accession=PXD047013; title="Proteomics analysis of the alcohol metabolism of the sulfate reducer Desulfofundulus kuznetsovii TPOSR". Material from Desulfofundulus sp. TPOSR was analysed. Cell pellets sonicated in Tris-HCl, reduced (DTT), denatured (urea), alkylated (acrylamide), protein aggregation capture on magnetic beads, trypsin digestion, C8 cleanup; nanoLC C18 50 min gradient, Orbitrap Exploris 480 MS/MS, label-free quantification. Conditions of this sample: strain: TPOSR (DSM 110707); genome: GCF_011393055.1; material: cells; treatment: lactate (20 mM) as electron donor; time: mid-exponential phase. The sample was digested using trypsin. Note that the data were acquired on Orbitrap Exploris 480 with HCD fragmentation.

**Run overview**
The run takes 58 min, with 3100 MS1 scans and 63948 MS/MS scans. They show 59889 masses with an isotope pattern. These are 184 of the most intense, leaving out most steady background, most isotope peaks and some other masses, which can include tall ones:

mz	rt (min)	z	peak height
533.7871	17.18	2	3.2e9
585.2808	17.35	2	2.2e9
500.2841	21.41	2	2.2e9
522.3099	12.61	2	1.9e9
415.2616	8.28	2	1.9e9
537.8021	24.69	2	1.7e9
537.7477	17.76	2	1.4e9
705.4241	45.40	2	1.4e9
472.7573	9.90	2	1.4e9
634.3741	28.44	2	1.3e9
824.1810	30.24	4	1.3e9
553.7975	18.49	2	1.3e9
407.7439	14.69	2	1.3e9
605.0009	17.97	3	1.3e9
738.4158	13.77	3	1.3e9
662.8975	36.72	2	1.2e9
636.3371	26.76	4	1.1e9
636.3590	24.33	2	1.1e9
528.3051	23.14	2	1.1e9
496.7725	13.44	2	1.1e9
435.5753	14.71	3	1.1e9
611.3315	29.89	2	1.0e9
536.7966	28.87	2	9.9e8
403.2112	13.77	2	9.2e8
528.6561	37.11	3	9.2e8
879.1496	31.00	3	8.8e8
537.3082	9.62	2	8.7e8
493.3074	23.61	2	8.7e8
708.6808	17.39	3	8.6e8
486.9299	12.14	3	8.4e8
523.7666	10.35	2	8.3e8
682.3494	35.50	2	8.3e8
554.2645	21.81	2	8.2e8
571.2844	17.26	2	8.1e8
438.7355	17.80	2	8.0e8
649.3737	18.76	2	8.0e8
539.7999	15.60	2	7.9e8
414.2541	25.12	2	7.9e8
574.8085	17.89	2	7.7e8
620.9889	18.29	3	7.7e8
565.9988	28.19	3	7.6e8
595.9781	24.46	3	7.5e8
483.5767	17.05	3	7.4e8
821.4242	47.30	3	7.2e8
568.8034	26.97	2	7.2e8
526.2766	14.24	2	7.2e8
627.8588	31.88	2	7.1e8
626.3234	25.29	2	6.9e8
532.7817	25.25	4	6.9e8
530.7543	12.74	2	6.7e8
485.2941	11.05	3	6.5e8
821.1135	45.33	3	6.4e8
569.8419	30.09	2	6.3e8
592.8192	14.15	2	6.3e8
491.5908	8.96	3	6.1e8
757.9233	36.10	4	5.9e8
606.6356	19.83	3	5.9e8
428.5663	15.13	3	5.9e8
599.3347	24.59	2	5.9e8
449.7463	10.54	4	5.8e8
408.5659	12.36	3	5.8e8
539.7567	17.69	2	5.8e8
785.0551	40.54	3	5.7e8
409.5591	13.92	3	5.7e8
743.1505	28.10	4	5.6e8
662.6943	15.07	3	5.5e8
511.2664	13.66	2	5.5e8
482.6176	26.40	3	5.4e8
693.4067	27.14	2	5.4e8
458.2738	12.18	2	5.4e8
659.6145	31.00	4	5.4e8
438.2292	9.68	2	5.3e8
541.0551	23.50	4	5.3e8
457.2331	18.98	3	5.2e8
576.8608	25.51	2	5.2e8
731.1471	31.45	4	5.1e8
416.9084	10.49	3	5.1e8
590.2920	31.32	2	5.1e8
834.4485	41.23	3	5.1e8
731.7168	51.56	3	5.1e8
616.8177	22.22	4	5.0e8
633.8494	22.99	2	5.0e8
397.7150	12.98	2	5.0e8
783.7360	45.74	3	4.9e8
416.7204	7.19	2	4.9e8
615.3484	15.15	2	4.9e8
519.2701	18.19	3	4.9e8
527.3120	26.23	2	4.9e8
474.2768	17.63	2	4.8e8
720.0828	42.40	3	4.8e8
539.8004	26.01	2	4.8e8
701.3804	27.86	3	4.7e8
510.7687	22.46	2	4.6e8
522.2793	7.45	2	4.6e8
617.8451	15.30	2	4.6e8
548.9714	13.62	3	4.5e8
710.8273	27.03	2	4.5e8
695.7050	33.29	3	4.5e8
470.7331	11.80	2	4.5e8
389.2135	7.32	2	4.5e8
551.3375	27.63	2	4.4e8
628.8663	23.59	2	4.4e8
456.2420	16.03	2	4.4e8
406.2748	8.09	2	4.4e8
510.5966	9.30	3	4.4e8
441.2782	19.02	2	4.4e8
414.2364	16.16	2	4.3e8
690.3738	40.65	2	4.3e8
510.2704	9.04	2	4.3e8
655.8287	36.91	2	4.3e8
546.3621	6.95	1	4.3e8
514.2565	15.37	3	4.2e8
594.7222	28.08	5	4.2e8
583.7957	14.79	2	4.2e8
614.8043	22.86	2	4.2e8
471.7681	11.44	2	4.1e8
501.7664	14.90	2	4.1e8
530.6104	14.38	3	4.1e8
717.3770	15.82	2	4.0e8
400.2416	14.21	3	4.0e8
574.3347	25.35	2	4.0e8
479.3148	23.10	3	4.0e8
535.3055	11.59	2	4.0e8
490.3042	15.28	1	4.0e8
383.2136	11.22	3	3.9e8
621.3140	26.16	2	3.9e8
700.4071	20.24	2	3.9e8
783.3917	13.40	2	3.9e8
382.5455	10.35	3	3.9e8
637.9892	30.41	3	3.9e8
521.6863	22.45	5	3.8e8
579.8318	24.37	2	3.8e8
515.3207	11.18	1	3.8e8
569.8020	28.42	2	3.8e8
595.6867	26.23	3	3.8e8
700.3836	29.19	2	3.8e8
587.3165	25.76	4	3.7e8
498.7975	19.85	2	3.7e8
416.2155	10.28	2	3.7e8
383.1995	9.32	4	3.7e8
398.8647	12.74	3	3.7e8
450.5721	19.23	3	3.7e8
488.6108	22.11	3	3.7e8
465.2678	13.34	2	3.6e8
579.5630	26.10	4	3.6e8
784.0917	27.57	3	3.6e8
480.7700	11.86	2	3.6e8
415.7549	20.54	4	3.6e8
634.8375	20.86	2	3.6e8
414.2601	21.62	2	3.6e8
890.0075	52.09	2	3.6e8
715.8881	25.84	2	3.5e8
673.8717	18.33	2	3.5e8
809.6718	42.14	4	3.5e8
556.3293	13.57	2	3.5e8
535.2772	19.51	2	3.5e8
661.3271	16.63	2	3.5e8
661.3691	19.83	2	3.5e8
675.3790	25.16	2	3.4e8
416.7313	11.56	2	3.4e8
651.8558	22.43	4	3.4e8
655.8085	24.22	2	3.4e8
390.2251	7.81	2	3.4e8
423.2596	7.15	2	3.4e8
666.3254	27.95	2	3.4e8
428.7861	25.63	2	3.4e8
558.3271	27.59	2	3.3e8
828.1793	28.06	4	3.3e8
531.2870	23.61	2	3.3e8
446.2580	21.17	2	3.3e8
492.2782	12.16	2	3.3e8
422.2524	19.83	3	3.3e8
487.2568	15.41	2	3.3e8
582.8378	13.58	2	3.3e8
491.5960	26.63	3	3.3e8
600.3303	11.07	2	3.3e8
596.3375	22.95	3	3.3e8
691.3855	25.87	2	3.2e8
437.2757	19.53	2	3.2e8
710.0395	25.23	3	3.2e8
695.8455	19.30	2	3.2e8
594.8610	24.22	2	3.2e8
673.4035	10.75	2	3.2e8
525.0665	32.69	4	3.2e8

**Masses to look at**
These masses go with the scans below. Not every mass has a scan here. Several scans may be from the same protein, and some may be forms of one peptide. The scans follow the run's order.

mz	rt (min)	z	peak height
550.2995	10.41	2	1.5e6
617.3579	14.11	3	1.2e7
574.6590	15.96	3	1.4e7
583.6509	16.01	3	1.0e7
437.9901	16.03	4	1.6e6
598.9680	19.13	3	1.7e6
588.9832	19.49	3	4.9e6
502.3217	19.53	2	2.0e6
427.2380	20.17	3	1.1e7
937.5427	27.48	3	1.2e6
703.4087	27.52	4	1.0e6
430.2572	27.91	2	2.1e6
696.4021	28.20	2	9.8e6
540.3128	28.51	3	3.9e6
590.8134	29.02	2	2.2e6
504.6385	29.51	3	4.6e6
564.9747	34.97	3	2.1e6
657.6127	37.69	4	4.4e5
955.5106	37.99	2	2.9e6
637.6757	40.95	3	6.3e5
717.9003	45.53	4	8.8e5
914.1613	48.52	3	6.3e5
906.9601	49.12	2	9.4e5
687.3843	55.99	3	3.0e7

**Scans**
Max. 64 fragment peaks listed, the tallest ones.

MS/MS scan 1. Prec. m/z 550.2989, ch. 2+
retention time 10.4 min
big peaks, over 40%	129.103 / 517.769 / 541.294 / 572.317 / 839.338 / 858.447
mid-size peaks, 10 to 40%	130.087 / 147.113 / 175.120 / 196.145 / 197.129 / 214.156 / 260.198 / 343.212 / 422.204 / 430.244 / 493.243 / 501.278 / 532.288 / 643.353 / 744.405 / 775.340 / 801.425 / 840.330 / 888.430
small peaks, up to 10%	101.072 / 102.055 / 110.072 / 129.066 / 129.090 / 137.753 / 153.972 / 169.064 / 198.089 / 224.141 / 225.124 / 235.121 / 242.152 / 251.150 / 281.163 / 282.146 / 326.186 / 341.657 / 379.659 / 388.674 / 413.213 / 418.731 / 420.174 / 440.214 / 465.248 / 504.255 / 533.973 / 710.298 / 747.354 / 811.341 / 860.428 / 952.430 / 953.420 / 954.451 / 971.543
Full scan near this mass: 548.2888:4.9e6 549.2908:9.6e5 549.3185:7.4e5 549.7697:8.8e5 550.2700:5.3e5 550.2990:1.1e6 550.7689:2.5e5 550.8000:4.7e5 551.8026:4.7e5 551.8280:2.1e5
Fragment assignments: 175.12 [y1 +R], 343.21 [y3 +PA], 430.24 [y4 +S], 501.28 [y5 +A], 572.32 [y6 +A], 643.35 [y7 +A], 744.41 [y8 +T], 801.43 [y9 +G], 858.45 [y10 +G], 971.54 [y11 +L], 242.15 [b2 +QL], 326.19 [y3-NH3], 413.21 [y4-NH3], 224.14 [b2-H2O], 225.12 [b2-NH3], 281.16 [b3-H2O], 282.15 [b3-NH3], 440.21 [b5-NH3], 101.07 [a1], 214.16 [a2], 541.29 [precursor-H2O++]
ID: QLGGTAAASPAR
Confidence in the match: 0.99
Competing matches: -

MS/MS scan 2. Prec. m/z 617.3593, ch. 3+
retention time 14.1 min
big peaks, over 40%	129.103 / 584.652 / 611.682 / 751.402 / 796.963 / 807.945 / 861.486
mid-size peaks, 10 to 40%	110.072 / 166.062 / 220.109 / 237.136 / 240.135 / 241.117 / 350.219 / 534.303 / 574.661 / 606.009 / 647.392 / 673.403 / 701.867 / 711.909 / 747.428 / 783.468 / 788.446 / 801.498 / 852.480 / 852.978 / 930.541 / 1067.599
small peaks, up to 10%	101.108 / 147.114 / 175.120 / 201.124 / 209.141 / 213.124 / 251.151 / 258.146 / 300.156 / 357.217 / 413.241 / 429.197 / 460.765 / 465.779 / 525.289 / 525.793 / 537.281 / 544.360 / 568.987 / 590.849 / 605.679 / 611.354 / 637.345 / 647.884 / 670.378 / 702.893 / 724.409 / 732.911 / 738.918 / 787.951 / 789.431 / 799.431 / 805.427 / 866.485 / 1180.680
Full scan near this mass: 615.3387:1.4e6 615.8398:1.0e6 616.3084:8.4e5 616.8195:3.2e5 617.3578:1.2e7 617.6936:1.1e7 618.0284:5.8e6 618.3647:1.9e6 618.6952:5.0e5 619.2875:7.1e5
Fragment assignments: 147.11 [y1 +K], 544.36 [y4 +RLQ], 673.40 [y5 +E], 801.50 [y6 +K], 930.54 [y7 +E], 465.78 [y7++], 1067.60 [y8 +H], 534.30 [y8++], 1180.68 [y9 +L], 590.85 [y9++], 647.39 [y10++ +L], 711.91 [y11++ +E], 747.43 [y12++ +A], 796.96 [y13++ +V], 861.49 [y14++ +E], 574.66 [y14+++], 258.15 [b2 +KE], 357.22 [b3 +V], 670.38 [b6 +AEL], 783.47 [b7 +L], 460.77 [b8++ +H], 525.29 [b9++ +E], 788.45 [b13++], 852.48 [b14++ +Q], 129.10 [y1-H2O], 525.79 [y8-NH3++], 738.92 [y12-NH3++], 787.95 [y13-H2O++], 852.98 [y14-NH3++], 240.14 [b2-H2O], 241.12 [b2-NH3], 101.11 [a1], 611.35 [precursor-H2O+++], 611.68 [precursor-NH3+++], 251.15 [internal LH], 300.16 [internal EVA], 413.24 [internal VAEL], 429.20 [internal EVAE], 110.07 [imm. H]
ID: KEVAELLHEKERLQK
Confidence in the match: 0.99
Competing matches: -

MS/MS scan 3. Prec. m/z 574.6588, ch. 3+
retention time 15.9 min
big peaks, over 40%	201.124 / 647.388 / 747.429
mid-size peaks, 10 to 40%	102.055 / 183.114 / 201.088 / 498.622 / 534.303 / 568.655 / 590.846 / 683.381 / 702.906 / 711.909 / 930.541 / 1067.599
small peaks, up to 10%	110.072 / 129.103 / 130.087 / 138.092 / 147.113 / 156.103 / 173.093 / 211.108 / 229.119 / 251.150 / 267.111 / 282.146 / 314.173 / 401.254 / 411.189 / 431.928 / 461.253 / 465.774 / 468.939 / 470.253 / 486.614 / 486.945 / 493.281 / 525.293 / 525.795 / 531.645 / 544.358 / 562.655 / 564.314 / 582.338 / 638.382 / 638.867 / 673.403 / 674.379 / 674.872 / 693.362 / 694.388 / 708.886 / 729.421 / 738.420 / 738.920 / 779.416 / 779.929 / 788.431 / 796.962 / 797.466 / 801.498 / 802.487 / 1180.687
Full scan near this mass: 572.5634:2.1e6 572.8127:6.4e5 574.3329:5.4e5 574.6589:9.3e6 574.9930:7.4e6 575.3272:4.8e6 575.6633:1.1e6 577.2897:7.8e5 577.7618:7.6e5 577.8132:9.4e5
Relative to scan 2, this peptide measures about 128.10 Da lighter. Recurring here: that scan's y8, y8++, y9, y9++, y10++, y11++, y12++ and y13++. Moved by the same mass, divided by the ion's charge: scan 2's b3 to 229.12 (b2 here), b14++ to 788.43 (b13++ here).
Fragment assignments: 147.11 [y1 +K], 544.36 [y4 +RLQ], 673.40 [y5 +E], 801.50 [y6 +K], 401.25 [y6++], 930.54 [y7 +E], 465.77 [y7++], 1067.60 [y8 +H], 534.30 [y8++], 1180.69 [y9 +L], 590.85 [y9++], 647.39 [y10++ +L], 711.91 [y11++ +E], 747.43 [y12++ +A], 498.62 [y12+++], 796.96 [y13++ +V], 531.65 [y13+++], 229.12 [b2 +EV], 788.43 [b13++], 129.10 [y1-H2O], 130.09 [y1-NH3], 525.80 [y8-NH3++], 582.34 [y9-NH3++], 638.38 [y10-H2O++], 702.91 [y11-H2O++], 738.42 [y12-H2O++], 738.92 [y12-NH3++], 211.11 [b2-H2O], 282.15 [b3-H2O], 411.19 [b4-H2O], 102.06 [a1], 201.12 [a2], 568.66 [precursor-H2O+++], 173.09 [internal AE-CO], 201.09 [internal AE], 251.15 [internal LH], 267.11 [internal HE], 314.17 [internal AEL], 493.28 [internal ELLH], 110.07 [imm. H], 797.47 [y13++ iso1]
ID: EVAELLHEKERLQK
Confidence in the match: 0.99
Competing matches: -

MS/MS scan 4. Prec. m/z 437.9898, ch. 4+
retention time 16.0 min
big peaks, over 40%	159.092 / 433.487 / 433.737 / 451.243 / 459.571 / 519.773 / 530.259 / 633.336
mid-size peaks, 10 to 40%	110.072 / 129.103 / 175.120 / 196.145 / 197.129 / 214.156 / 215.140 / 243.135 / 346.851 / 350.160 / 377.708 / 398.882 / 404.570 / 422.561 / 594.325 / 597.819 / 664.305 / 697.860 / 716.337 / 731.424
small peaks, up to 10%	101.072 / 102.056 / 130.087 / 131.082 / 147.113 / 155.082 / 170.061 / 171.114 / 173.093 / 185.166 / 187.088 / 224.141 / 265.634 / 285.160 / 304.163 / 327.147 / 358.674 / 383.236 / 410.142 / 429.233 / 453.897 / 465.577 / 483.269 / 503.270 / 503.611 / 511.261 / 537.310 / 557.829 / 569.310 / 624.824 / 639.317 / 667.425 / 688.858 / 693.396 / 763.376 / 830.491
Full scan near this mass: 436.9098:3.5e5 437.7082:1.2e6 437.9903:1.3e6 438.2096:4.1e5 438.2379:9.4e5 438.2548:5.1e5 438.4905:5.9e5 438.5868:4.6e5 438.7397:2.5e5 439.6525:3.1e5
Fragment assignments: 175.12 [y1 +R], 377.71 [y6++], 451.24 [y7++ +F], 519.77 [y8++ +H], 346.85 [y8+++], 569.31 [y9++ +V], 597.82 [y10++ +G], 398.88 [y10+++], 633.34 [y11++ +A], 422.56 [y11+++], 697.86 [y12++ +E], 465.58 [y12+++], 503.27 [y13+++ +L], 511.26 [y8-NH3++], 624.82 [y11-NH3++], 688.86 [y12-H2O++], 224.14 [b2-H2O], 537.31 [b5-H2O], 594.33 [b6-H2O], 693.40 [b7-H2O], 101.07 [a1], 214.16 [a2], 433.49 [precursor-H2O++++], 433.74 [precursor-NH3++++], 215.14 [internal LE-CO], 243.14 [internal LE], 102.06 [imm. E], 110.07 [imm. H]
ID: QLLEAGVHFGHQTRR
Confidence in the match: 0.99
Competing matches: -

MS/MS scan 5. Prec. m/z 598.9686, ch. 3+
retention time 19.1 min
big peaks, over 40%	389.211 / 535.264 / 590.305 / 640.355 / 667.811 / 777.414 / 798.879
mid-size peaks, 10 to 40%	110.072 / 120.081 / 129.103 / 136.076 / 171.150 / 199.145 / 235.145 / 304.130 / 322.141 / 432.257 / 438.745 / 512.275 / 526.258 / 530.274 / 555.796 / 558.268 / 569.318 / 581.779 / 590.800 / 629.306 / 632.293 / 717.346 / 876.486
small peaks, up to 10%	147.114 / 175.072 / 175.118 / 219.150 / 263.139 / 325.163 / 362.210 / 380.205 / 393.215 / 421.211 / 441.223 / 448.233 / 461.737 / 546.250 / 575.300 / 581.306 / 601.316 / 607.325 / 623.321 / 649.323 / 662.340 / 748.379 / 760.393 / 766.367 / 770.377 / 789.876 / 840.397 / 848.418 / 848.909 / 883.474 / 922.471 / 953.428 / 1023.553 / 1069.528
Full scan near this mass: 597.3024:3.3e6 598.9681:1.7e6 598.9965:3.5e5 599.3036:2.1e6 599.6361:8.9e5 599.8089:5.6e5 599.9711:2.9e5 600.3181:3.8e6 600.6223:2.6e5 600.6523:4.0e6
Fragment assignments: 175.12 [y1 +R], 662.34 [y5], 546.25 [y10++], 632.29 [y12++ +TA], 667.81 [y13++ +A], 717.35 [y14++ +V], 798.88 [y15++ +Y], 848.42 [y16++ +V], 199.15 [b2 +VV], 362.21 [b3 +Y], 789.88 [y15-H2O++], 171.15 [a2], 136.08 [imm. Y]
ID: VVYVATAAAGDDEMARR
Confidence in the match: 0.99
Competing matches: -

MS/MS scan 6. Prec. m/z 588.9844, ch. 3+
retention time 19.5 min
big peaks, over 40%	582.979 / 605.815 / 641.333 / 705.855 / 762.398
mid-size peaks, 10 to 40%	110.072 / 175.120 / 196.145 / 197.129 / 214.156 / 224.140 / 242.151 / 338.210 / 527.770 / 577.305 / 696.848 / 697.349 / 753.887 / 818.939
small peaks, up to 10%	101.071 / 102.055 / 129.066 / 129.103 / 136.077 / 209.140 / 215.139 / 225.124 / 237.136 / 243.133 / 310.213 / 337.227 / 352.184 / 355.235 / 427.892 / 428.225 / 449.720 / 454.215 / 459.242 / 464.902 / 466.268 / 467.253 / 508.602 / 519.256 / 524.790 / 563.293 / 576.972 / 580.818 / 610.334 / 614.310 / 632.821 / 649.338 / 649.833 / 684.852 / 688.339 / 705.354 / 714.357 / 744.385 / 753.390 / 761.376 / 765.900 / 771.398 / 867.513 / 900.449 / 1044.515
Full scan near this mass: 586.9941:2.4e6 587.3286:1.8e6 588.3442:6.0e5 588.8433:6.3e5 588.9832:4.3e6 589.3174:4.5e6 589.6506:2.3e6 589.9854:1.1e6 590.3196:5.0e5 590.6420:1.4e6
Against scan 4, the neutral mass is about 16.00 Da heavier. Recurring here: scan 4's y1. Shifted by that mass, divided by the ion's charge: scan 4's y7++ to 459.24, y8++ to 527.77, y9++ to 577.31, y10++ to 605.82, y11++ to 641.33.
Fragment assignments: 175.12 [y1 +R], 459.24 [y7++], 527.77 [y8++ +H], 577.31 [y9++ +V], 605.82 [y10++ +G], 641.33 [y11++ +A], 705.86 [y12++ +E], 762.40 [y13++ +L], 508.60 [y13+++], 818.94 [y14++ +L], 242.15 [b2 +QL], 355.24 [b3 +L], 900.45 [y7-NH3], 519.26 [y8-NH3++], 632.82 [y11-NH3++], 696.85 [y12-H2O++], 753.89 [y13-NH3++], 224.14 [b2-H2O], 225.12 [b2-NH3], 337.23 [b3-H2O], 338.21 [b3-NH3], 466.27 [b4-H2O], 467.25 [b4-NH3], 101.07 [a1], 214.16 [a2], 582.98 [precursor-H2O+++], 129.07 [internal AG], 209.14 [internal VH-CO], 215.14 [internal LE-CO], 237.14 [internal VH], 243.13 [internal LE], 102.06 [imm. E], 110.07 [imm. H], 697.35 [y12-H2O++ iso1]
ID: QLLEAGVHFGH(ox)QTRR
Confidence in the match: 0.70
Competing matches: -

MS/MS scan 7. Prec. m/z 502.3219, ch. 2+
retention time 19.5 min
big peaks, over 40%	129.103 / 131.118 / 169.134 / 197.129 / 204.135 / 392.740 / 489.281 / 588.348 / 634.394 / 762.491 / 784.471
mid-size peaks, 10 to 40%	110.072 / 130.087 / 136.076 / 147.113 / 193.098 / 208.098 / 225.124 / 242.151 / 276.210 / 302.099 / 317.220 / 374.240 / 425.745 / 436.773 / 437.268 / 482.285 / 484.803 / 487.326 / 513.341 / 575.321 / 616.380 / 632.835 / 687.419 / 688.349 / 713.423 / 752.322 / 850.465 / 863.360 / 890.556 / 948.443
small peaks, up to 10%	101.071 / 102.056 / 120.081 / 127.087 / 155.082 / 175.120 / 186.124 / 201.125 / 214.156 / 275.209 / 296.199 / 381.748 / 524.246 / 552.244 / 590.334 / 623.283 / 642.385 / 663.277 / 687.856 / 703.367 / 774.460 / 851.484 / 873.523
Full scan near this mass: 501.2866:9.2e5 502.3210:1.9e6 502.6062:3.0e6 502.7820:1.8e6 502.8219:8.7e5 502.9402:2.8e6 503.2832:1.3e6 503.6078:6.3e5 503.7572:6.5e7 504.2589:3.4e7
Fragment assignments: 147.11 [y1 +K], 317.22 [y3 +GI], 374.24 [y4 +G], 487.33 [y5 +L], 634.39 [y6 +F], 762.49 [y7 +K], 381.75 [y7++], 890.56 [y8 +Q], 242.15 [b2 +LQ], 687.42 [b6], 129.10 [y1-H2O], 130.09 [y1-NH3], 873.52 [y8-NH3], 437.27 [y8-NH3++], 225.12 [b2-NH3], 214.16 [a2], 101.07 [imm. Q], 120.08 [imm. F]
ID: LQKFLGGIK
Confidence in the match: 0.95
Competing matches: -

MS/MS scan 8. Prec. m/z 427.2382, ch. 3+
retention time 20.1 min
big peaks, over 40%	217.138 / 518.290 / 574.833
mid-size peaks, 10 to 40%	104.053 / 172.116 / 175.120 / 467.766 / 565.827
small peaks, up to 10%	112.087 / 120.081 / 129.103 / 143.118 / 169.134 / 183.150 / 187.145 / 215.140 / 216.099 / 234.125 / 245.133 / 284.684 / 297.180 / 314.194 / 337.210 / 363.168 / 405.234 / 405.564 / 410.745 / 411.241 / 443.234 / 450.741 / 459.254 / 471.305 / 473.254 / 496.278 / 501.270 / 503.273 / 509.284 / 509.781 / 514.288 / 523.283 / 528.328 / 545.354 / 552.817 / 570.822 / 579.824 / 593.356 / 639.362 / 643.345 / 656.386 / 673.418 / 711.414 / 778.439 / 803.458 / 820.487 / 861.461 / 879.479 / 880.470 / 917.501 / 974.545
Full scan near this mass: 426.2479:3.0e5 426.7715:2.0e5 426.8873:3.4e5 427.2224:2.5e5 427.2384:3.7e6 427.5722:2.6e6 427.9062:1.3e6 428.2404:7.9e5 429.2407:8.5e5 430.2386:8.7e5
Fragment assignments: 175.12 [y1 +R], 545.35 [y4 +TIR], 673.42 [y5 +Q], 337.21 [y5++], 820.49 [y6 +F], 410.75 [y6++], 467.77 [y7++ +N], 518.29 [y8++ +T], 574.83 [y9++ +L], 245.13 [b2 +ML], 314.19 [y2-NH3], 528.33 [y4-NH3], 656.39 [y5-NH3], 803.46 [y6-NH3], 917.50 [y7-NH3], 459.25 [y7-NH3++], 509.28 [y8-H2O++], 509.78 [y8-NH3++], 565.83 [y9-H2O++], 217.14 [a2], 187.15 [internal LT-CO], 215.14 [internal LT], 216.10 [internal TN], 363.17 [internal TNF], 104.05 [imm. M], 112.09 [imm. R-NH3], 120.08 [imm. F]
ID: MLTNFQTIRR
Confidence in the match: 0.99
Competing matches: -

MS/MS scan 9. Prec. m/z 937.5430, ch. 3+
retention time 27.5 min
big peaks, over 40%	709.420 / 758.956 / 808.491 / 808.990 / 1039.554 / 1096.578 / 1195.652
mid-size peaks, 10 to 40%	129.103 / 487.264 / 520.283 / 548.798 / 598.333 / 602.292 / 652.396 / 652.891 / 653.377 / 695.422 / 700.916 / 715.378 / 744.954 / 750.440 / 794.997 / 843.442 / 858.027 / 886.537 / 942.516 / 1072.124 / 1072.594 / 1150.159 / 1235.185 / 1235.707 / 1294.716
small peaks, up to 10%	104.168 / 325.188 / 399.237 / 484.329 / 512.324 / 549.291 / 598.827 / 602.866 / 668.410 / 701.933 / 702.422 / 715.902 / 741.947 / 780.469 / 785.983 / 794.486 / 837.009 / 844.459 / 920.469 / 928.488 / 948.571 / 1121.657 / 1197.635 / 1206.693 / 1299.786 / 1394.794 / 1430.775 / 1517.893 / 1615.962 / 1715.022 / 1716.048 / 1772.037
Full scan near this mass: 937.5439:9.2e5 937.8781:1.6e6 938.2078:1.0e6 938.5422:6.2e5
Fragment assignments: none made
ID: no peptide assigned

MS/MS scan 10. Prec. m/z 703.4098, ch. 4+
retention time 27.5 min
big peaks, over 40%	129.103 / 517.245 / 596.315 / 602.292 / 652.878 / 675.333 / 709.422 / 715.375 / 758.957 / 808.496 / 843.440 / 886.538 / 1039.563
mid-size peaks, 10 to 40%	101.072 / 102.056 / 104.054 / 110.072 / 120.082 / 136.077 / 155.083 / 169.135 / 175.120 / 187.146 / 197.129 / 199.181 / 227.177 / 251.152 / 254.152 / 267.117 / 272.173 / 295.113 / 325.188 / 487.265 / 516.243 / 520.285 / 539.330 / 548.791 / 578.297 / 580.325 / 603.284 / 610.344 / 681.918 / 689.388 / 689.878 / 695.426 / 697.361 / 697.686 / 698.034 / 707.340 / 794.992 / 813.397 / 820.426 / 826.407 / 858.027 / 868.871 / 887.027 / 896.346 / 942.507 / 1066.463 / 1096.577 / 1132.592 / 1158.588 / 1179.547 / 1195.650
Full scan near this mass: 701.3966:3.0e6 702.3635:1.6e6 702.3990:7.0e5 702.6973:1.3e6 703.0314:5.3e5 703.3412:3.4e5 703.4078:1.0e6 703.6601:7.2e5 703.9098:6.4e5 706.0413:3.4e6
Fragment assignments: none made
ID: none found

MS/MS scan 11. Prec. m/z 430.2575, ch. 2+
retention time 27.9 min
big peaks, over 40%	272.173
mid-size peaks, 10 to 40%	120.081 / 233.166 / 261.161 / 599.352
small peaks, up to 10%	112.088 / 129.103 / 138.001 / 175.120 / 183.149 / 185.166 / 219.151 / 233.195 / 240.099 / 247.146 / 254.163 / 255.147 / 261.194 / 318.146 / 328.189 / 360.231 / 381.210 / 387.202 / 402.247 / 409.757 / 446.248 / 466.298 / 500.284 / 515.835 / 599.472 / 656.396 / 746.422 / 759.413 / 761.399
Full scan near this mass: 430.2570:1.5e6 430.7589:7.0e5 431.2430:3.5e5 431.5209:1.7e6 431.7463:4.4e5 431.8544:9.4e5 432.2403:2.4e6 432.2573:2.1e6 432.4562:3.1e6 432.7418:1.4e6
Fragment assignments: 175.12 [y1 +R], 272.17 [y2 +P], 387.20 [y3 +D], 500.28 [y4 +I], 599.35 [y5 +V], 746.42 [y6 +F], 261.16 [b2 +LF], 360.23 [b3 +V], 254.16 [y2-H2O], 255.15 [y2-NH3], 233.17 [a2], 219.15 [internal FV-CO], 247.15 [internal FV], 328.19 [internal VID], 112.09 [imm. R-NH3], 120.08 [imm. F]
ID: LFVIDPR
Confidence in the match: 0.99
Competing matches: -

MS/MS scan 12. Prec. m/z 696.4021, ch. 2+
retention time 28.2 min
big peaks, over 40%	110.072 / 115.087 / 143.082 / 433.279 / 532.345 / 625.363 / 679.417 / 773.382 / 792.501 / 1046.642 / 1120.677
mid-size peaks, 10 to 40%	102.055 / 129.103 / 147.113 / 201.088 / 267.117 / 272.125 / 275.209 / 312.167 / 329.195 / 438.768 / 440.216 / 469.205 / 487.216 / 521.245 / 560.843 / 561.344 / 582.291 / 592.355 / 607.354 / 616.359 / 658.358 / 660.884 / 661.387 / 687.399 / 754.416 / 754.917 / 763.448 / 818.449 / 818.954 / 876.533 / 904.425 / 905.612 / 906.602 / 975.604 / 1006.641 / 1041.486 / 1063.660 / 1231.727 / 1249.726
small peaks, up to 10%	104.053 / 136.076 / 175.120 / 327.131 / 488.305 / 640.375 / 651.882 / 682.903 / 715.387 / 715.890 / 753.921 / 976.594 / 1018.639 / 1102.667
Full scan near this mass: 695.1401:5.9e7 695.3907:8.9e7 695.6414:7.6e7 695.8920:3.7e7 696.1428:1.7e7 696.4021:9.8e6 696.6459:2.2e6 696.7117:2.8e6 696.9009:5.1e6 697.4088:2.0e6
Fragment assignments: 147.11 [y1 +K], 275.21 [y2 +K], 433.28 [y4 +GT], 532.35 [y5 +V], 679.42 [y6 +F], 792.50 [y7 +L], 1006.64 [y9 +TI], 1063.66 [y10 +G], 1120.68 [y11 +G], 560.84 [y11++], 1249.73 [y12 +E], 625.36 [y12++], 660.88 [y13++ +A], 143.08 [b2 +AA], 272.13 [b3 +E], 487.22 [b6 +GGT], 129.10 [y1-H2O], 1102.67 [y11-H2O], 616.36 [y12-H2O++], 651.88 [y13-H2O++], 469.21 [b6-H2O], 582.29 [b7-H2O], 115.09 [a2], 687.40 [precursor-H2O++], 201.09 [internal AE], 102.06 [imm. E], 561.34 [y11++ iso1], 661.39 [y13++ iso1]
ID: AAEGGTILFVGTKK
Confidence in the match: 0.99
Competing matches: -

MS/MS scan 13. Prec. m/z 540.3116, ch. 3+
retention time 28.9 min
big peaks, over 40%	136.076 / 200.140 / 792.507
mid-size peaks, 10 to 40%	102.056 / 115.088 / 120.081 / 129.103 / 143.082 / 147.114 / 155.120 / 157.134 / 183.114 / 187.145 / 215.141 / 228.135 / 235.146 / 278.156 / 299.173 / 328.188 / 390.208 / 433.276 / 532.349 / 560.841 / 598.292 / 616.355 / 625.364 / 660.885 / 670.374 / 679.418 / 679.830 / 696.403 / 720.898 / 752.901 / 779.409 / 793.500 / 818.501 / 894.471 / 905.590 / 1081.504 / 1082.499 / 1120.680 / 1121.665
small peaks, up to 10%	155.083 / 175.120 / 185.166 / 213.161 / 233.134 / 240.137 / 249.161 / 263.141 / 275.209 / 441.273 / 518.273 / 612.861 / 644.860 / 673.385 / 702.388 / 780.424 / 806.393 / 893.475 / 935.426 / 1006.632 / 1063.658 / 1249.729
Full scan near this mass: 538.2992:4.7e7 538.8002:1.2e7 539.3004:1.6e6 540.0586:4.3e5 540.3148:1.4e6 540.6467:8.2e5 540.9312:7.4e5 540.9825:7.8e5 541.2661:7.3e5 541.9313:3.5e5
Relative to scan 12, this peptide measures about 227.12 Da heavier. The peaks in common include scan 12's y7, y9, y10, y11, y11++, y12, y12++ and y13++.
Fragment assignments: 147.11 [y1 +K], 275.21 [y2 +K], 433.28 [y4 +GT], 532.35 [y5 +V], 679.42 [y6 +F], 792.51 [y7 +L], 905.59 [y8 +I], 1006.63 [y9 +T], 1063.66 [y10 +G], 1120.68 [y11 +G], 560.84 [y11++], 1249.73 [y12 +E], 625.36 [y12++], 660.89 [y13++ +A], 696.40 [y14++ +A], 228.14 [b2 +NL], 299.17 [b3 +A], 129.10 [y1-H2O], 616.36 [y12-H2O++], 200.14 [a2], 115.09 [internal AA-CO], 143.08 [internal AA], 187.15 [internal TI-CO], 215.14 [internal TI], 102.06 [imm. E], 120.08 [imm. F]
ID: NLAAEGGTILFVGTKK
Confidence in the match: 0.99
Competing matches: -

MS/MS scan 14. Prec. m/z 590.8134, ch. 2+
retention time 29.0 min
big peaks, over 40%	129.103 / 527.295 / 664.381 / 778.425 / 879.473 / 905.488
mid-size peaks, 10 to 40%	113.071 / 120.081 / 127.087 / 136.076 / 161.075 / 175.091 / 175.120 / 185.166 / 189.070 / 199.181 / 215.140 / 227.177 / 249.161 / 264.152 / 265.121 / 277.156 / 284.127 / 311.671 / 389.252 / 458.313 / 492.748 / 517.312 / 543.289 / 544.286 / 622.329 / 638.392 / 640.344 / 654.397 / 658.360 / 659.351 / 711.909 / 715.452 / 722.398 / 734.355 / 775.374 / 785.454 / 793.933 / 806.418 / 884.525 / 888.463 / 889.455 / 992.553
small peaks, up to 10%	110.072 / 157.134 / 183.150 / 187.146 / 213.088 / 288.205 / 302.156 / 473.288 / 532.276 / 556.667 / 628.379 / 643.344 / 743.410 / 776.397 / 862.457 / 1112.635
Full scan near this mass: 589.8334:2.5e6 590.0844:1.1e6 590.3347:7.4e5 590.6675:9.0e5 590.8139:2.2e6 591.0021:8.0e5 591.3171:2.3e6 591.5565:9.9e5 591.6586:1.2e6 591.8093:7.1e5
Fragment assignments: 175.12 [y1 +R], 288.21 [y2 +I], 389.25 [y3 +T], 517.31 [y4 +Q], 664.38 [y5 +F], 778.43 [y6 +N], 879.47 [y7 +T], 992.55 [y8 +L], 189.07 [b2 +GM], 302.16 [b3 +L], 161.08 [a2], 120.08 [imm. F]
ID: GMLTNFQTIR
Confidence in the match: 0.99
Competing matches: -

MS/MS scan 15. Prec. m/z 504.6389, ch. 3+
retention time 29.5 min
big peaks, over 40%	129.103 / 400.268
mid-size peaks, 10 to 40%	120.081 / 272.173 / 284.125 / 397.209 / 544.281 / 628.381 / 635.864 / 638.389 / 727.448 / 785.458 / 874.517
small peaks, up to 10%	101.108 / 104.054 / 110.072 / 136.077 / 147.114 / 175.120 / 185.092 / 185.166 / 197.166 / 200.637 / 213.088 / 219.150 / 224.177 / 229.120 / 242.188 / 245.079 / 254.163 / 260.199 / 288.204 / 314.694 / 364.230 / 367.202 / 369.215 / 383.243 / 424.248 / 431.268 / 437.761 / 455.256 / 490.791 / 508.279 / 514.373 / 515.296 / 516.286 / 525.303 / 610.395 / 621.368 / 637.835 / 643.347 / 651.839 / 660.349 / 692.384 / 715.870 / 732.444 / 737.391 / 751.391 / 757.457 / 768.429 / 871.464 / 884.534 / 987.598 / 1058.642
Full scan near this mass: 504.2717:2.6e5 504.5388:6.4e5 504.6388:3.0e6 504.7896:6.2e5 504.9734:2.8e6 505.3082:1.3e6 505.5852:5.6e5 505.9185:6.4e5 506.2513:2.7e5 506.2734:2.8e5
Fragment assignments: 147.11 [y1 +K], 400.27 [y3 +PR], 200.64 [y3++], 515.30 [y4 +D], 628.38 [y5 +I], 314.69 [y5++], 727.45 [y6 +V], 364.23 [y6++], 874.52 [y7 +F], 437.76 [y7++], 987.60 [y8 +L], 1058.64 [y9 +A], 635.86 [y11++ +PD], 424.25 [y11+++], 242.19 [b2 +KL], 525.30 [b5 +PDA], 638.39 [b6 +L], 785.46 [b7 +F], 884.53 [b8 +V], 129.10 [y1-H2O], 383.24 [y3-NH3], 224.18 [b2-H2O], 508.28 [b5-NH3], 621.37 [b6-NH3], 768.43 [b7-NH3], 490.79 [b9-NH3++], 101.11 [a1], 610.40 [a6], 185.09 [internal PD-CO], 213.09 [internal PD], 229.12 [internal ID], 254.16 [internal PR], 284.13 [internal PDA], 397.21 [internal LPDA], 431.27 [internal ALFV], 544.28 [internal PDALF], 643.35 [internal PDALFV], 120.08 [imm. F]
ID: KLPDALFVIDPRK
Confidence in the match: 0.99
Competing matches: -

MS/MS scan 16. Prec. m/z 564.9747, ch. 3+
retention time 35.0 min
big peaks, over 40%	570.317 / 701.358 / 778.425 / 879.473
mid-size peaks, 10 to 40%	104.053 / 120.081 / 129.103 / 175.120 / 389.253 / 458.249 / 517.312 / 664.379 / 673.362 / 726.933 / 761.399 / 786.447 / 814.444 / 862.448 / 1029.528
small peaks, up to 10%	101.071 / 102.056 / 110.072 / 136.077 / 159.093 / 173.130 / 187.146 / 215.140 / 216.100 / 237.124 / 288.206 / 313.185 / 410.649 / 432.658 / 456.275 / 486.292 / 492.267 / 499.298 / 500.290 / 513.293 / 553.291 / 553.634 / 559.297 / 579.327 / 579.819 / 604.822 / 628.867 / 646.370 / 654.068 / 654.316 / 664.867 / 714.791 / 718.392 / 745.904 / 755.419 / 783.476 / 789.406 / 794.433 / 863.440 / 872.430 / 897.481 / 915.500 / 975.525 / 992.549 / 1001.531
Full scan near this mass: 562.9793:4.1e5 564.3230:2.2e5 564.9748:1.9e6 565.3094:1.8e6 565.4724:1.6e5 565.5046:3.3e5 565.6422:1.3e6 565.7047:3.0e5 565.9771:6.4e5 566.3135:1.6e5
Against scan 14, this peptide measures about 512.29 Da heavier. Recurring here: that scan's y1, y2, y3, y4, y5, y6, y7 and y8. Moved by the same mass: scan 14's b2 to 701.36 (b6 here), b3 to 814.44 (b7 here).
Fragment assignments: 175.12 [y1 +R], 288.21 [y2 +I], 389.25 [y3 +T], 517.31 [y4 +Q], 664.38 [y5 +F], 778.43 [y6 +N], 879.47 [y7 +T], 992.55 [y8 +L], 456.28 [b3 +RWL], 513.29 [b4 +G], 570.32 [b5 +G], 701.36 [b6 +M], 814.44 [b7 +L], 458.25 [b8++ +T], 1029.53 [b9 +N], 499.30 [y4-H2O], 500.29 [y4-NH3], 646.37 [y5-H2O], 761.40 [y6-NH3], 862.45 [y7-NH3], 975.53 [y8-NH3], 553.29 [b5-NH3], 897.48 [b8-H2O], 673.36 [a6], 786.45 [a7], 559.30 [precursor-NH3+++], 187.15 [internal LT-CO], 215.14 [internal LT], 216.10 [internal TN], 101.07 [imm. Q], 104.05 [imm. M], 120.08 [imm. F], 159.09 [imm. W]
ID: RWLGGMLTNFQTIR
Confidence in the match: 0.99
Competing matches: -

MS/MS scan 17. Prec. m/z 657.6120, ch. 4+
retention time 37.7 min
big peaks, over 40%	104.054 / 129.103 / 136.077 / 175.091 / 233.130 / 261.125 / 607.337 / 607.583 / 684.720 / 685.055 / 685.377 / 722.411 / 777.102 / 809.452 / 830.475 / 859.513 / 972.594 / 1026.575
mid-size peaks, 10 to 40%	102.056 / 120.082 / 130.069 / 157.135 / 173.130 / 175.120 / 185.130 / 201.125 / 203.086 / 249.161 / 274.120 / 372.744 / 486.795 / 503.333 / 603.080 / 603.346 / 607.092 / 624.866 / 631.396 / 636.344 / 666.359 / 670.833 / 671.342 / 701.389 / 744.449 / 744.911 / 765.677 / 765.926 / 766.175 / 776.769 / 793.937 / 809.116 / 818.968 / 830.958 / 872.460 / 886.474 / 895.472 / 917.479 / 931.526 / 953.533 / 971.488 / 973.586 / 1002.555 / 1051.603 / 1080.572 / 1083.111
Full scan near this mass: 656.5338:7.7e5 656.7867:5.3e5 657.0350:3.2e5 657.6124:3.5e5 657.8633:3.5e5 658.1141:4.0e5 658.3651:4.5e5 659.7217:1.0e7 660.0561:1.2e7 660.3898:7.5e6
Fragment assignments: 175.12 [y1 +R], 503.33 [y4 +KTV], 631.40 [y5 +Q], 372.74 [y6++ +L], 859.51 [y7 +D], 972.59 [y8 +I], 486.80 [y8++], 624.87 [y10++ +YI], 1026.58 [y17++], 684.72 [y17+++], 1083.11 [y18++ +I], 722.41 [y18+++], 776.77 [y19+++ +Y], 809.12 [y20+++ +P], 607.09 [y20++++], 203.09 [b2 +MA], 175.09 [a2], 104.05 [imm. M], 120.08 [imm. F], 136.08 [imm. Y], 607.34 [y20++++ iso1], 607.58 [y20++++ iso2], 685.06 [y17+++ iso1], 777.10 [y19+++ iso1], 809.45 [y20+++ iso1]
ID: MAPYIFTDRNGIYIIDLQKTVR
Confidence in the match: 0.99
Competing matches: -

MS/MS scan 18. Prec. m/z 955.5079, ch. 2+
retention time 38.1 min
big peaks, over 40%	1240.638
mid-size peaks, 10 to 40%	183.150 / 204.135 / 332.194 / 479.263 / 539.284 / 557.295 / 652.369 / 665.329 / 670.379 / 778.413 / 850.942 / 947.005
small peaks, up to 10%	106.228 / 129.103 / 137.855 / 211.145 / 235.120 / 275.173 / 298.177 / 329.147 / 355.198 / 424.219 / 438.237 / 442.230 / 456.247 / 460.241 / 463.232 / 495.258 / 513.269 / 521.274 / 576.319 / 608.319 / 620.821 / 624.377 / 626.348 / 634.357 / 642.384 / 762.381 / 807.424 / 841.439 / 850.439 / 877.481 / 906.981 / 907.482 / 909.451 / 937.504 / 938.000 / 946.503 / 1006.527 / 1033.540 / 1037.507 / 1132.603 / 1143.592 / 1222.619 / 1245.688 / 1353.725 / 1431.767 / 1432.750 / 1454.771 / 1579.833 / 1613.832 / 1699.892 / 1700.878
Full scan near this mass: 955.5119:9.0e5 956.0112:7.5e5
Fragment assignments: none made
ID: unknown

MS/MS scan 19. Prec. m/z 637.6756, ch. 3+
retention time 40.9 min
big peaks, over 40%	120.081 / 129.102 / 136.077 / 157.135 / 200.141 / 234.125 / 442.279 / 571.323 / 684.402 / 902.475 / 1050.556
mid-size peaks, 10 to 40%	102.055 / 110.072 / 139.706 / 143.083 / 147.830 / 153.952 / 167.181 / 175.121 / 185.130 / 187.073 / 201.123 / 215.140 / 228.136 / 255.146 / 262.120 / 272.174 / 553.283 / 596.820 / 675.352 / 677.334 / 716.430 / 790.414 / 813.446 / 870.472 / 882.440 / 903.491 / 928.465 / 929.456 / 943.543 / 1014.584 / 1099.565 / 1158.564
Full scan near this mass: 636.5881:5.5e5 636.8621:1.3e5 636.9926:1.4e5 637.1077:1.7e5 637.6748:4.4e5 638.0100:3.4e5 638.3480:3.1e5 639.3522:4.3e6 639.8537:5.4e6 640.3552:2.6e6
Fragment assignments: none made
ID: no confident match

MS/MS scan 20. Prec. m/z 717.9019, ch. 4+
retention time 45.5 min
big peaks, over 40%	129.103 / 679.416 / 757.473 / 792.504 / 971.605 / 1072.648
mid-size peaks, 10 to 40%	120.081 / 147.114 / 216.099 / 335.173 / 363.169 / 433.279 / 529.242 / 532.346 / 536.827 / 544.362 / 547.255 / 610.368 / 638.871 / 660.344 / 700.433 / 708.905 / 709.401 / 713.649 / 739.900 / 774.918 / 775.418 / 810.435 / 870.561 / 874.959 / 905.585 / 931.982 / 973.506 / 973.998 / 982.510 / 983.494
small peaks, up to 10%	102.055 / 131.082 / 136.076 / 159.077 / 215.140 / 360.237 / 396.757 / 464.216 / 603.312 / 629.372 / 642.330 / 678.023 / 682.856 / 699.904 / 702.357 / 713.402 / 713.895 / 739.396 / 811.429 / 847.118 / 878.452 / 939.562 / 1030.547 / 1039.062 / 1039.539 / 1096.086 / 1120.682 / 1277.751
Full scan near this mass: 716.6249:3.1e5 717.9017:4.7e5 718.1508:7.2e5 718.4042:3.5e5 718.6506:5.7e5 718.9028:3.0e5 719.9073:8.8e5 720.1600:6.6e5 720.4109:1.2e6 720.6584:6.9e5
Compared with scan 13, the neutral mass is about 1249.67 Da heavier. Shared peaks include that scan's y1, y4, y5, y6, y7, y8 and y11.
Fragment assignments: 147.11 [y1 +K], 433.28 [y4 +GTK], 532.35 [y5 +V], 679.42 [y6 +F], 792.50 [y7 +L], 396.76 [y7++], 905.59 [y8 +I], 1120.68 [y11 +GGT], 682.86 [b11++], 739.40 [b12++ +L], 774.92 [b13++ +A], 810.44 [b14++ +A], 874.96 [b15++ +E], 931.98 [b17++ +GG], 982.51 [b18++ +T], 1039.06 [b19++ +I], 129.10 [y1-H2O], 973.51 [b18-H2O++], 974.00 [b18-NH3++], 1030.55 [b19-NH3++], 713.40 [precursor-H2O++++], 713.65 [precursor-NH3++++], 216.10 [internal GGT], 102.06 [imm. E], 120.08 [imm. F], 136.08 [imm. Y], 713.90 [precursor-NH3++++ iso1], 739.90 [b12++ iso1], 775.42 [b13++ iso1]
ID: KIEEAYNFVRNLAAEGGTILFVGTKK
Confidence in the match: 0.90
Competing matches: -

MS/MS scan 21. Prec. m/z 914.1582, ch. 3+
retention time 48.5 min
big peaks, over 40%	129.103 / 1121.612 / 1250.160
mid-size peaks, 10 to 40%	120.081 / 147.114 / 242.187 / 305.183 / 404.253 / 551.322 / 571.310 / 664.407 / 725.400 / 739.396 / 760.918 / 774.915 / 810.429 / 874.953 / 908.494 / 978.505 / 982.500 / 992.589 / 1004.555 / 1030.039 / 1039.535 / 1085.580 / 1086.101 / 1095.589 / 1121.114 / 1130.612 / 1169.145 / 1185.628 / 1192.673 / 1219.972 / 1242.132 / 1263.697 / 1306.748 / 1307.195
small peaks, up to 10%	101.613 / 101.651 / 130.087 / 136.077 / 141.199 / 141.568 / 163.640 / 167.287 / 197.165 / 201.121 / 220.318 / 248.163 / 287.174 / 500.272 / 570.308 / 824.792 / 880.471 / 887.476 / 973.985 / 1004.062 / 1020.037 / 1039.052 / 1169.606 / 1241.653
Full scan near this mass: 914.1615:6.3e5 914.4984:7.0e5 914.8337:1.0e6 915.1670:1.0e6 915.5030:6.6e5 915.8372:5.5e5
Against scan 20, this peptide measures about 128.13 Da lighter. The peaks in common include that scan's b12++, b13++, b14++, b15++, b18++, b19++ and y1.
Fragment assignments: 147.11 [y1 +K], 248.16 [y2 +T], 305.18 [y3 +G], 404.25 [y4 +V], 551.32 [y5 +F], 664.41 [y6 +L], 992.59 [y10], 1121.61 [y11 +E], 1192.67 [y12 +A], 1263.70 [y13 +A], 1004.06 [y19++], 1085.58 [y20++ +Y], 1121.11 [y21++ +A], 1185.63 [y22++ +E], 1250.16 [y23++ +E], 242.19 [b2 +KI], 500.27 [b4 +EE], 571.31 [b5 +A], 739.40 [b12++], 774.92 [b13++ +A], 810.43 [b14++ +A], 874.95 [b15++ +E], 982.50 [b18++ +GGT], 1039.05 [b19++ +I], 1095.59 [b20++ +L], 129.10 [y1-H2O], 130.09 [y1-NH3], 287.17 [y3-H2O], 1241.65 [y23-NH3++], 973.99 [b18-NH3++], 1030.04 [b19-H2O++], 908.49 [precursor-NH3+++], 120.08 [imm. F], 136.08 [imm. Y], 1004.56 [y19++ iso1]
ID: KIEEAYNFVRNLAAEGGTILFVGTK
Confidence in the match: 0.90
Competing matches: -

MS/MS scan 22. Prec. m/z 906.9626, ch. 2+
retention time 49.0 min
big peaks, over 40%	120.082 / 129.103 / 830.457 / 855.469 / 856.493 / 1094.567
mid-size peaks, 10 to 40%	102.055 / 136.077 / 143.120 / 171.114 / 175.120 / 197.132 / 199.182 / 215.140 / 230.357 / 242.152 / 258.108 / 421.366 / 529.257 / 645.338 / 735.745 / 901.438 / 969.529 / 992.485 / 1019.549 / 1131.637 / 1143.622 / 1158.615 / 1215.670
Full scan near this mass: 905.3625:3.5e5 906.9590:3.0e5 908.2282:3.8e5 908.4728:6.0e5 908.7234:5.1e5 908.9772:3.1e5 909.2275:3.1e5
Fragment assignments: none made
ID: unknown

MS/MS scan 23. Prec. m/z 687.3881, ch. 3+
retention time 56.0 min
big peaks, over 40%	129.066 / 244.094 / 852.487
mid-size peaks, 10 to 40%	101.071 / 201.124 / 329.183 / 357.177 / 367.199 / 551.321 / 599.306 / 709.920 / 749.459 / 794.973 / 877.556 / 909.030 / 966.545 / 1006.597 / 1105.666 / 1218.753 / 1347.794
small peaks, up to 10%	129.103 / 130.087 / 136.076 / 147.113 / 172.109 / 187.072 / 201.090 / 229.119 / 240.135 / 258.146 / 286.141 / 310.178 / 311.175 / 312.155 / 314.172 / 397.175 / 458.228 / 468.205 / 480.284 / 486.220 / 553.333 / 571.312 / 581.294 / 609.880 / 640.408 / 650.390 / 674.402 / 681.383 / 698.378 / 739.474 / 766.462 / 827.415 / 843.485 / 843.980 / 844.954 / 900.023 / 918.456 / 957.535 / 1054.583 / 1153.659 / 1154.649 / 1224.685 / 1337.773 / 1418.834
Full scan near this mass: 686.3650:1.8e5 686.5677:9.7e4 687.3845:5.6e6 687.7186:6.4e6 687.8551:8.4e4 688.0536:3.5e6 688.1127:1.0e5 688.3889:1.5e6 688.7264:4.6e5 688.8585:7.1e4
Fragment assignments: none made
ID: unknown
Several fragments fit a peptide of similar m/z: GADLNGLAELVEKVVALGYK/3 at m/z 687.06, with 129.07 [b2], 147.11 [y1], 244.09 [b3], 310.18 [y2], 357.18 [b4], 367.20 [y3], 480.28 [y4], 551.32 [y5], 650.39 [y6], 749.46 [y7], 877.56 [y8], 1006.60 [y9], 1105.67 [y10], 1218.75 [y11], 1347.79 [y12], 1418.83 [y13]

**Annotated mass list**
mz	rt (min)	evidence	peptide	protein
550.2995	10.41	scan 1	QLGGTAAASPAR	Adenosylcobinamide kinase (A0A1M6B9N3)
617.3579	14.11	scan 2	KEVAELLHEKERLQK	a variant or close relative of rpsB
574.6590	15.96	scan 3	EVAELLHEKERLQK	a variant or close relative of rpsB
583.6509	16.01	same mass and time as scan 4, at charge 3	QLLEAGVHFGHQTRR	rpsB
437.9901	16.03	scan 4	QLLEAGVHFGHQTRR	rpsB
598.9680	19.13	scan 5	VVYVATAAAGDDEMARR	Adenosylcobinamide kinase (A0A1M6B9N3)
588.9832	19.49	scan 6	QLLEAGVHFGH(ox)QTRR (uncertain)	rpsB, if the peptide is right
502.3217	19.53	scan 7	LQKFLGGIK	rpsB
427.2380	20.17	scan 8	MLTNFQTIRR	rpsB
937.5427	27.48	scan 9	unknown	-
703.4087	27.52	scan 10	unknown	-
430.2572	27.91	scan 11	LFVIDPR	rpsB
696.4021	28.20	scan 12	AAEGGTILFVGTKK	rpsB
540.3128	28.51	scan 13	NLAAEGGTILFVGTKK	rpsB
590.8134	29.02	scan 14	GMLTNFQTIR	rpsB
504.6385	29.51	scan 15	KLPDALFVIDPRK	rpsB
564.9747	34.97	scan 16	RWLGGMLTNFQTIR	rpsB
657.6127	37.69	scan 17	MAPYIFTDRNGIYIIDLQKTVR	rpsB
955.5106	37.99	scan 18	unknown	-
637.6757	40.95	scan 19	unknown	-
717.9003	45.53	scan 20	KIEEAYNFVRNLAAEGGTILFVGTKK	rpsB
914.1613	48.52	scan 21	KIEEAYNFVRNLAAEGGTILFVGTK	rpsB
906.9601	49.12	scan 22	unknown	-
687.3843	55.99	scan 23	unknown	-

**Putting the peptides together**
- Scans 1 and 5: 2 peptides of Adenosylcobinamide kinase (SAMN02745219_00359, A0A1M6B9N3, Desulfofundulus thermosubterraneus). These scans cover residues 29-45 and 118-129 of its 188 residues.
- Scans 2, 3, 4, 7, 8, 11, 12, 13, 14, 15, 16, 17, 20 and 21: 14 peptides of Small ribosomal subunit protein uS2 (rpsB, A0A1M6B2R9, Desulfofundulus thermosubterraneus) or of its close relatives. Scan 6 may belong here too.